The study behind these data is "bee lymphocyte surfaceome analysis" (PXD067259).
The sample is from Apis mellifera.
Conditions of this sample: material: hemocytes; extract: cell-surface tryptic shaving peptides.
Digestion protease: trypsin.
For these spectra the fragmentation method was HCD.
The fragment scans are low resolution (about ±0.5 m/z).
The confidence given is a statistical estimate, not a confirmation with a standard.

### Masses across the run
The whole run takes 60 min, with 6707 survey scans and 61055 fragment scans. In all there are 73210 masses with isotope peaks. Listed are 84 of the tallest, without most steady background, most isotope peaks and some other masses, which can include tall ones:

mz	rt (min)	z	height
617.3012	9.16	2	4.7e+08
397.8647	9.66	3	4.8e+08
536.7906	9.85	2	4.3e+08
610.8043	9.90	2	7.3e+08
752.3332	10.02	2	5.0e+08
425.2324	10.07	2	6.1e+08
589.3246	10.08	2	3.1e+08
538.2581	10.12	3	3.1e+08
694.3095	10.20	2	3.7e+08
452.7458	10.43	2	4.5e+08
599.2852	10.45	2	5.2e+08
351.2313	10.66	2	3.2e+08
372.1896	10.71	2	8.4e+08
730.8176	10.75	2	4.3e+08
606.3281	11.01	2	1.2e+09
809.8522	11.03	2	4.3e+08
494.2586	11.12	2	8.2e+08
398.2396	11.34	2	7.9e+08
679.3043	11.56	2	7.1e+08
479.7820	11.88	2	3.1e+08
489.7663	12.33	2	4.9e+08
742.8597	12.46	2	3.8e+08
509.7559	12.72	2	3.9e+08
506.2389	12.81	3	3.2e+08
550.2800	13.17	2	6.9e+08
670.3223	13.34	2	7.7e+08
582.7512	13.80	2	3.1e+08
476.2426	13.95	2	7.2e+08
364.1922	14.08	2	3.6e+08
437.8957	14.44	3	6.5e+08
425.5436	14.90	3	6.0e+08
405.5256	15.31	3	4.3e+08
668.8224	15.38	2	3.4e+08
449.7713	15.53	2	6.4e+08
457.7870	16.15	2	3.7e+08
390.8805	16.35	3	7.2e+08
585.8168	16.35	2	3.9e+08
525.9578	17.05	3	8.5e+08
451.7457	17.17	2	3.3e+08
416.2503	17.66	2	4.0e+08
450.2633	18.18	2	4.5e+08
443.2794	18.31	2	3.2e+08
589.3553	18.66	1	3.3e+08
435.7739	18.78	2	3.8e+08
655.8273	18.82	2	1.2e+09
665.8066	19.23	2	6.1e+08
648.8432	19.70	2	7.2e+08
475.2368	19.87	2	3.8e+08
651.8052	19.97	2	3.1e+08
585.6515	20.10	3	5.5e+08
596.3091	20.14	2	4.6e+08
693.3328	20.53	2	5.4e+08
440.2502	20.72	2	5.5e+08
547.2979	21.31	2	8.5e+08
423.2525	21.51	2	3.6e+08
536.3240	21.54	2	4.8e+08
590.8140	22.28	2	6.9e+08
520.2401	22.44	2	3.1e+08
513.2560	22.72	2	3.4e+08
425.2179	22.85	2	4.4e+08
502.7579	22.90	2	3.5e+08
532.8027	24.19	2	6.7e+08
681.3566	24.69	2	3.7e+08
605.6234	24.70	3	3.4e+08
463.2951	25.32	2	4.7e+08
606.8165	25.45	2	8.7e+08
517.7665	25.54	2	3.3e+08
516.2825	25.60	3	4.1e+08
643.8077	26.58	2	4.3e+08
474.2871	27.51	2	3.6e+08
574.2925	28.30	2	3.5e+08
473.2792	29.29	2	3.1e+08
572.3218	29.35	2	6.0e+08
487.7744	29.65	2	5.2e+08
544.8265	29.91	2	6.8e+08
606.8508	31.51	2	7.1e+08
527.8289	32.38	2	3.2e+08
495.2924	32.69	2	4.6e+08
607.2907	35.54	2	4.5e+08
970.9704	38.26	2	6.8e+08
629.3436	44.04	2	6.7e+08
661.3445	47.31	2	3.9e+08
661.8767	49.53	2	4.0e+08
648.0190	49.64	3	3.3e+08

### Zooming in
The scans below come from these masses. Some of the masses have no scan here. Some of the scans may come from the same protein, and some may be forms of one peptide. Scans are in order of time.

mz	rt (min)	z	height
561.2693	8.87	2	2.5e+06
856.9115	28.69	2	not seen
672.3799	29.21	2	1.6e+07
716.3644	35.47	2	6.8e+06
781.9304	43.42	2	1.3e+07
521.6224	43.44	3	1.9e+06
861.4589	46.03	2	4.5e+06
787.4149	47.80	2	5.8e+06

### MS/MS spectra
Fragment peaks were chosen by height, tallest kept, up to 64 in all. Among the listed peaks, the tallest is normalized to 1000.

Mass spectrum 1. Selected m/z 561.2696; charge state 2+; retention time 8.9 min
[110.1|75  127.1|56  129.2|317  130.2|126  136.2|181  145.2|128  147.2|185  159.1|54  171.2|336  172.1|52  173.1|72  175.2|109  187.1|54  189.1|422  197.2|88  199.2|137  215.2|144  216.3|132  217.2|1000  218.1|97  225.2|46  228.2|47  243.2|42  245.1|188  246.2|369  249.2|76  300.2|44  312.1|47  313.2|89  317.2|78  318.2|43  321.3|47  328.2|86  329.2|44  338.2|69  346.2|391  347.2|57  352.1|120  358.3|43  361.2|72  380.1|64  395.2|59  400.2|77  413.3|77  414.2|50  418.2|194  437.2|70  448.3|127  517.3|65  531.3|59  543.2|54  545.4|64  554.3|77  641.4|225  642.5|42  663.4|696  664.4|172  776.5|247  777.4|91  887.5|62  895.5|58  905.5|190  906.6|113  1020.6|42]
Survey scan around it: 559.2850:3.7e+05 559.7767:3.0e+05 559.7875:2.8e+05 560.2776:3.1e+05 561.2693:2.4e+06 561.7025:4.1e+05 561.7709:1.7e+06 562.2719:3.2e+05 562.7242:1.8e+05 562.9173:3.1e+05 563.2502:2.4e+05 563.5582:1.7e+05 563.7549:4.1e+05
Best candidate: TDEITNSDVK (0.99)
Protein: Mitochondrial proton/calcium exchanger protein (551843, A0A7M7TFS3)
Identified fragments: 129.2 y_1-H2O; 147.2 y_1; 189.1 a_2; 199.2 b_2-H2O; 217.2 b_2; 228.2 y_2-H2O; 246.2 y_2; 328.2 b_3-H2O; 346.2 b_3; 361.2 y_3; 448.3 y_4; 545.4 y_5-NH3; 663.4 y_6; 664.4 y_6 M+1; 776.5 y_7; 777.4 y_7 M+1; 887.5 y_8-H2O; 905.5 y_8; 906.6 y_8 M+1; 1020.6 y_9

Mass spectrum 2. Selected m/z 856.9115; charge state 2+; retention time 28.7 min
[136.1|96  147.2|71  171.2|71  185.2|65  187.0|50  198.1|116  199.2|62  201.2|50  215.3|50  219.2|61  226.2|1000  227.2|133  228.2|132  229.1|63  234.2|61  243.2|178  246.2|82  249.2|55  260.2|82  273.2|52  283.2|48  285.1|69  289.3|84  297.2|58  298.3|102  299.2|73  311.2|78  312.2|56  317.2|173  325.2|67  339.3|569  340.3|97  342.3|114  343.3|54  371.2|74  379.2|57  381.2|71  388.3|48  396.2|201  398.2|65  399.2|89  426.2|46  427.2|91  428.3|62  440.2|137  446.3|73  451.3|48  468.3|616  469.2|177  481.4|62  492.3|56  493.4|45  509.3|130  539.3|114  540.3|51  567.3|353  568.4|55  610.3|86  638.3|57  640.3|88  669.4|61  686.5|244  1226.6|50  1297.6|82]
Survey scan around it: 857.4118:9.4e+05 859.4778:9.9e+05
Best candidate: TSGAVATNEEIMQFSK (0.90)
Protein: Mitochondrial proton/calcium exchanger protein (551843, A0A7M7TFS3)
Identified fragments: 147.2 y_1; 171.2 b_2-H2O; 234.2 y_2; 246.2 b_3; 289.3 a_4; 317.2 b_4; 381.2 y_3; 388.3 a_5; 398.2 b_5-H2O; 399.2 b_5-NH3; 492.3 y_4-NH3; 509.3 y_4; 640.3 y_5; 1226.6 y_10; 1297.6 y_11

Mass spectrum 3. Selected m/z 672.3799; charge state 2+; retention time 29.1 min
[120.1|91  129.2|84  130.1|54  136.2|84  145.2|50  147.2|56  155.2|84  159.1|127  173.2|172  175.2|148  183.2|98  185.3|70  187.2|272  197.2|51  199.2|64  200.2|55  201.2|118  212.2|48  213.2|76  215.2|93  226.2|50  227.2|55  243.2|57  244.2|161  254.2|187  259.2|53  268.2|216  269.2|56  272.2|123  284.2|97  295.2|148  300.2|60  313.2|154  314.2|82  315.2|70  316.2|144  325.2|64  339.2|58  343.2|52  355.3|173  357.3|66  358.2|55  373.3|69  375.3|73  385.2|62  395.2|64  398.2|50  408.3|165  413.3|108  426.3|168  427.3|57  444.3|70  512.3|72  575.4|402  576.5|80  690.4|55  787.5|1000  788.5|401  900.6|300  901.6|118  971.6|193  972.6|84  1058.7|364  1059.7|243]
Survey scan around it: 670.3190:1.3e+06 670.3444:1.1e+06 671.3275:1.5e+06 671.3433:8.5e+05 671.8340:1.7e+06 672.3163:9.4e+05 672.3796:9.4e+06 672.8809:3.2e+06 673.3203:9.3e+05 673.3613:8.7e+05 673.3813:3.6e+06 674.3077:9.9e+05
Best candidate: ATISALPDTVVTR (0.99)
Protein: Mitochondrial proton/calcium exchanger protein (551843, A0A7M7TFS3)
Identified fragments: 145.2 a_2; 155.2 b_2-H2O; 173.2 b_2; 175.2 y_1; 259.2 y_2-NH3; 268.2 b_3-H2O; 355.3 b_4-H2O; 357.3 y_3-H2O; 373.3 b_4; 375.3 y_3; 426.3 b_5-H2O; 444.3 b_5; 575.4 y_5; 576.5 y_5 M+1; 690.4 y_6; 787.5 y_7; 788.5 y_7 M+1; 900.6 y_8; 901.6 y_8 M+1; 971.6 y_9; 972.6 y_9 M+1; 1058.7 y_10; 1059.7 y_10 M+1

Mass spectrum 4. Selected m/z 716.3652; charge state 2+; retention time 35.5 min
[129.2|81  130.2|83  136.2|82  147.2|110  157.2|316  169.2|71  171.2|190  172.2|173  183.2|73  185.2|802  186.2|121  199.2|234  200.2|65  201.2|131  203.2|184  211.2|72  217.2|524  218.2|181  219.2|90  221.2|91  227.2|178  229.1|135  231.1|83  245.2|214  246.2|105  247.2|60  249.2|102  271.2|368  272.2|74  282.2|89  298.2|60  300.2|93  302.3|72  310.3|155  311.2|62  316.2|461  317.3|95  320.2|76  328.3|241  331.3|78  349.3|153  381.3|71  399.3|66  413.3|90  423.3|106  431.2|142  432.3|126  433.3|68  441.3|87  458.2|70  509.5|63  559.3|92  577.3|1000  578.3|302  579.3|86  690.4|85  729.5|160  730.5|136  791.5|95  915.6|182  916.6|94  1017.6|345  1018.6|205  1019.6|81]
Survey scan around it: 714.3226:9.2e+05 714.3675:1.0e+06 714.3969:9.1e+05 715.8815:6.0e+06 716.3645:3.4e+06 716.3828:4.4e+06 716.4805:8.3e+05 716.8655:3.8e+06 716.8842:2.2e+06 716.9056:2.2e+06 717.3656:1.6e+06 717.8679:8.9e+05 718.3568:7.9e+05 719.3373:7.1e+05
Best candidate: ALMVPETIPMSDK (0.99)
Protein: Mitochondrial proton/calcium exchanger protein (551843, A0A7M7TFS3)
Identified fragments: 129.2 y_1-H2O; 130.2 y_1-NH3; 147.2 y_1; 157.2 a_2; 185.2 b_2; 245.2 y_2-NH3; 298.2 b_3-H2O; 316.2 b_3; 331.3 y_3-H2O; 349.3 y_3; 509.5 y_9^2+; 577.3 y_5; 578.3 y_5 M+1; 690.4 y_6; 791.5 y_7; 1017.6 y_9; 1018.6 y_9 M+1

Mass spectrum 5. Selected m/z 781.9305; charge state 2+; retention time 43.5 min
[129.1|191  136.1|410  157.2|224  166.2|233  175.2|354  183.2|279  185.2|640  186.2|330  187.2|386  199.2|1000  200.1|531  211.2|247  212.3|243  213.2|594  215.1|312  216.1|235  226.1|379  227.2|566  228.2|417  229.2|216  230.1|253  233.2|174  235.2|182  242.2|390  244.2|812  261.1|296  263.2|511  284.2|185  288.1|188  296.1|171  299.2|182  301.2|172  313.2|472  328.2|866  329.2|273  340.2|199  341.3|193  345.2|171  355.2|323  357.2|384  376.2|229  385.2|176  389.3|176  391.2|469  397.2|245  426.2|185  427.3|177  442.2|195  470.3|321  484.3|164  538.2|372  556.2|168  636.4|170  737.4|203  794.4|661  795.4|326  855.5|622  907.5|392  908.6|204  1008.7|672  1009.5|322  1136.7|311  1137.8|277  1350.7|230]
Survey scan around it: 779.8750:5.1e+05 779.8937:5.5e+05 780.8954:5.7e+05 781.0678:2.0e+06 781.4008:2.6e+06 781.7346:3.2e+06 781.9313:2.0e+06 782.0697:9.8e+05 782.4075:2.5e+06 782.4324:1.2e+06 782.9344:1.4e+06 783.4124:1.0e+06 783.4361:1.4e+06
Best candidate: VLDVQTLGTSNFLR (0.99)
Protein: Mitochondrial proton/calcium exchanger protein (551843, A0A7M7TFS3)
Identified fragments: 157.2 y_1-H2O; 175.2 y_1; 185.2 a_2; 213.2 b_2; 288.1 y_2; 328.2 b_3; 427.3 b_4; 538.2 b_5-NH3; 636.4 y_5; 737.4 y_6; 794.4 y_7; 795.4 y_7 M+1; 907.5 y_8; 908.6 y_8 M+1; 1008.7 y_9; 1009.5 y_9 M+1; 1136.7 y_10; 1137.8 y_10 M+1; 1350.7 y_12

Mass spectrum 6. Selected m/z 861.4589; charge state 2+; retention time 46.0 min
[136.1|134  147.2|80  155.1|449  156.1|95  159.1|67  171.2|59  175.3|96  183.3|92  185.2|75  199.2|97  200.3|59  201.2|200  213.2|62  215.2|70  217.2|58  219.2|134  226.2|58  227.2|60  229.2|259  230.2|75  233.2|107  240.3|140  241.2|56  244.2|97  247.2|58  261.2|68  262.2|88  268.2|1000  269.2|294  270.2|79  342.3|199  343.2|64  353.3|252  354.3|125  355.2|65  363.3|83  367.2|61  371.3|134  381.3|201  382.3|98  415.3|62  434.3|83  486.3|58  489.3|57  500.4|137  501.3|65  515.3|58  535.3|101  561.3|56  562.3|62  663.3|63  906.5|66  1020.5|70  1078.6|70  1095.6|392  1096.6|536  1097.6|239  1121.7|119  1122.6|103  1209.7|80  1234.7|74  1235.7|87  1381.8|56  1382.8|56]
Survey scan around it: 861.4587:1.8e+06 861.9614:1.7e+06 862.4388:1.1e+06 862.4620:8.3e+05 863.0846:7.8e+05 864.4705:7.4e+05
Best candidate: VFPGLLPSTFQTATDK (0.90)
Protein: Mitochondrial proton/calcium exchanger protein (551843, A0A7M7TFS3)
Identified fragments: 147.2 y_1; 219.2 a_2; 229.2 b_2-H2O; 244.2 y_2-H2O; 247.2 b_2; 262.2 y_2; 363.3 y_3; 434.3 y_4; 486.3 a_5; 535.3 y_5; 663.3 y_6; 1078.6 y_10-NH3; 1095.6 y_10

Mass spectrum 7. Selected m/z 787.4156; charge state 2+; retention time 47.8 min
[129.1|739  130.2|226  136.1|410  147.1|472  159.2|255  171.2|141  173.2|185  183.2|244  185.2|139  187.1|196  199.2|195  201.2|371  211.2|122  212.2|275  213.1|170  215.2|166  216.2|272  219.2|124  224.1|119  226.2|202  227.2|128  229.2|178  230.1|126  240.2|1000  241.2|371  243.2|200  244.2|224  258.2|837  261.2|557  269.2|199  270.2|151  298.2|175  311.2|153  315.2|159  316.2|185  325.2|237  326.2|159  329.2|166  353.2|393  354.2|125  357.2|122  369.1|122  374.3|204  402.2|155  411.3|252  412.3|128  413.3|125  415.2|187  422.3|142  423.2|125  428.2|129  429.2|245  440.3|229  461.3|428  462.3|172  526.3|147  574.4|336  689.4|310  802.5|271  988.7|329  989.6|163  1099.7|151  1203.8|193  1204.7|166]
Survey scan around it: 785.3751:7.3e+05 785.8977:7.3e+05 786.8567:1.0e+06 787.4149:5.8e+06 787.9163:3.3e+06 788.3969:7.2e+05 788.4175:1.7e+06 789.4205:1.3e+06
Best candidate: EQLSQWLDLSLNK (0.99)
Protein: Mitochondrial proton/calcium exchanger protein (551843, A0A7M7TFS3)
Identified fragments: 129.1 y_1-H2O; 147.1 y_1; 159.2 imm W; 240.2 b_2-H2O; 243.2 y_2-H2O; 244.2 y_2-NH3; 258.2 b_2; 261.2 y_2; 353.2 b_3-H2O; 374.3 y_3; 440.3 b_4-H2O; 461.3 y_4; 462.3 y_4 M+1; 574.4 y_5; 689.4 y_6; 802.5 y_7; 988.7 y_8; 989.6 y_8 M+1; 1099.7 y_9-NH3; 1203.8 y_10; 1204.7 y_10 M+1

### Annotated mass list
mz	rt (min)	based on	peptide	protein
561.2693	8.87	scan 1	TDEITNSDVK	Mitochondrial proton/calcium exchanger protein (A0A7M7TFS3)
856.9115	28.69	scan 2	TSGAVATNEEIMQFSK	Mitochondrial proton/calcium exchanger protein (A0A7M7TFS3)
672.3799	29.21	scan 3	ATISALPDTVVTR	Mitochondrial proton/calcium exchanger protein (A0A7M7TFS3)
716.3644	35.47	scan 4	ALMVPETIPMSDK	Mitochondrial proton/calcium exchanger protein (A0A7M7TFS3)
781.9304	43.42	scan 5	VLDVQTLGTSNFLR	Mitochondrial proton/calcium exchanger protein (A0A7M7TFS3)
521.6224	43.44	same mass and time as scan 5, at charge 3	VLDVQTLGTSNFLR	Mitochondrial proton/calcium exchanger protein (A0A7M7TFS3)
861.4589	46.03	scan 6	VFPGLLPSTFQTATDK	Mitochondrial proton/calcium exchanger protein (A0A7M7TFS3)
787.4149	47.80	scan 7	EQLSQWLDLSLNK	Mitochondrial proton/calcium exchanger protein (A0A7M7TFS3)

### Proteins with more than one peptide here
- Scans 1, 2, 3, 4, 5, 6 and 7: 7 peptides of Mitochondrial proton/calcium exchanger protein (551843, A0A7M7TFS3). These scans cover residues 204-219, 268-283, 305-318, 369-381, 393-405, 408-420 and 468-477 of its 773 residues.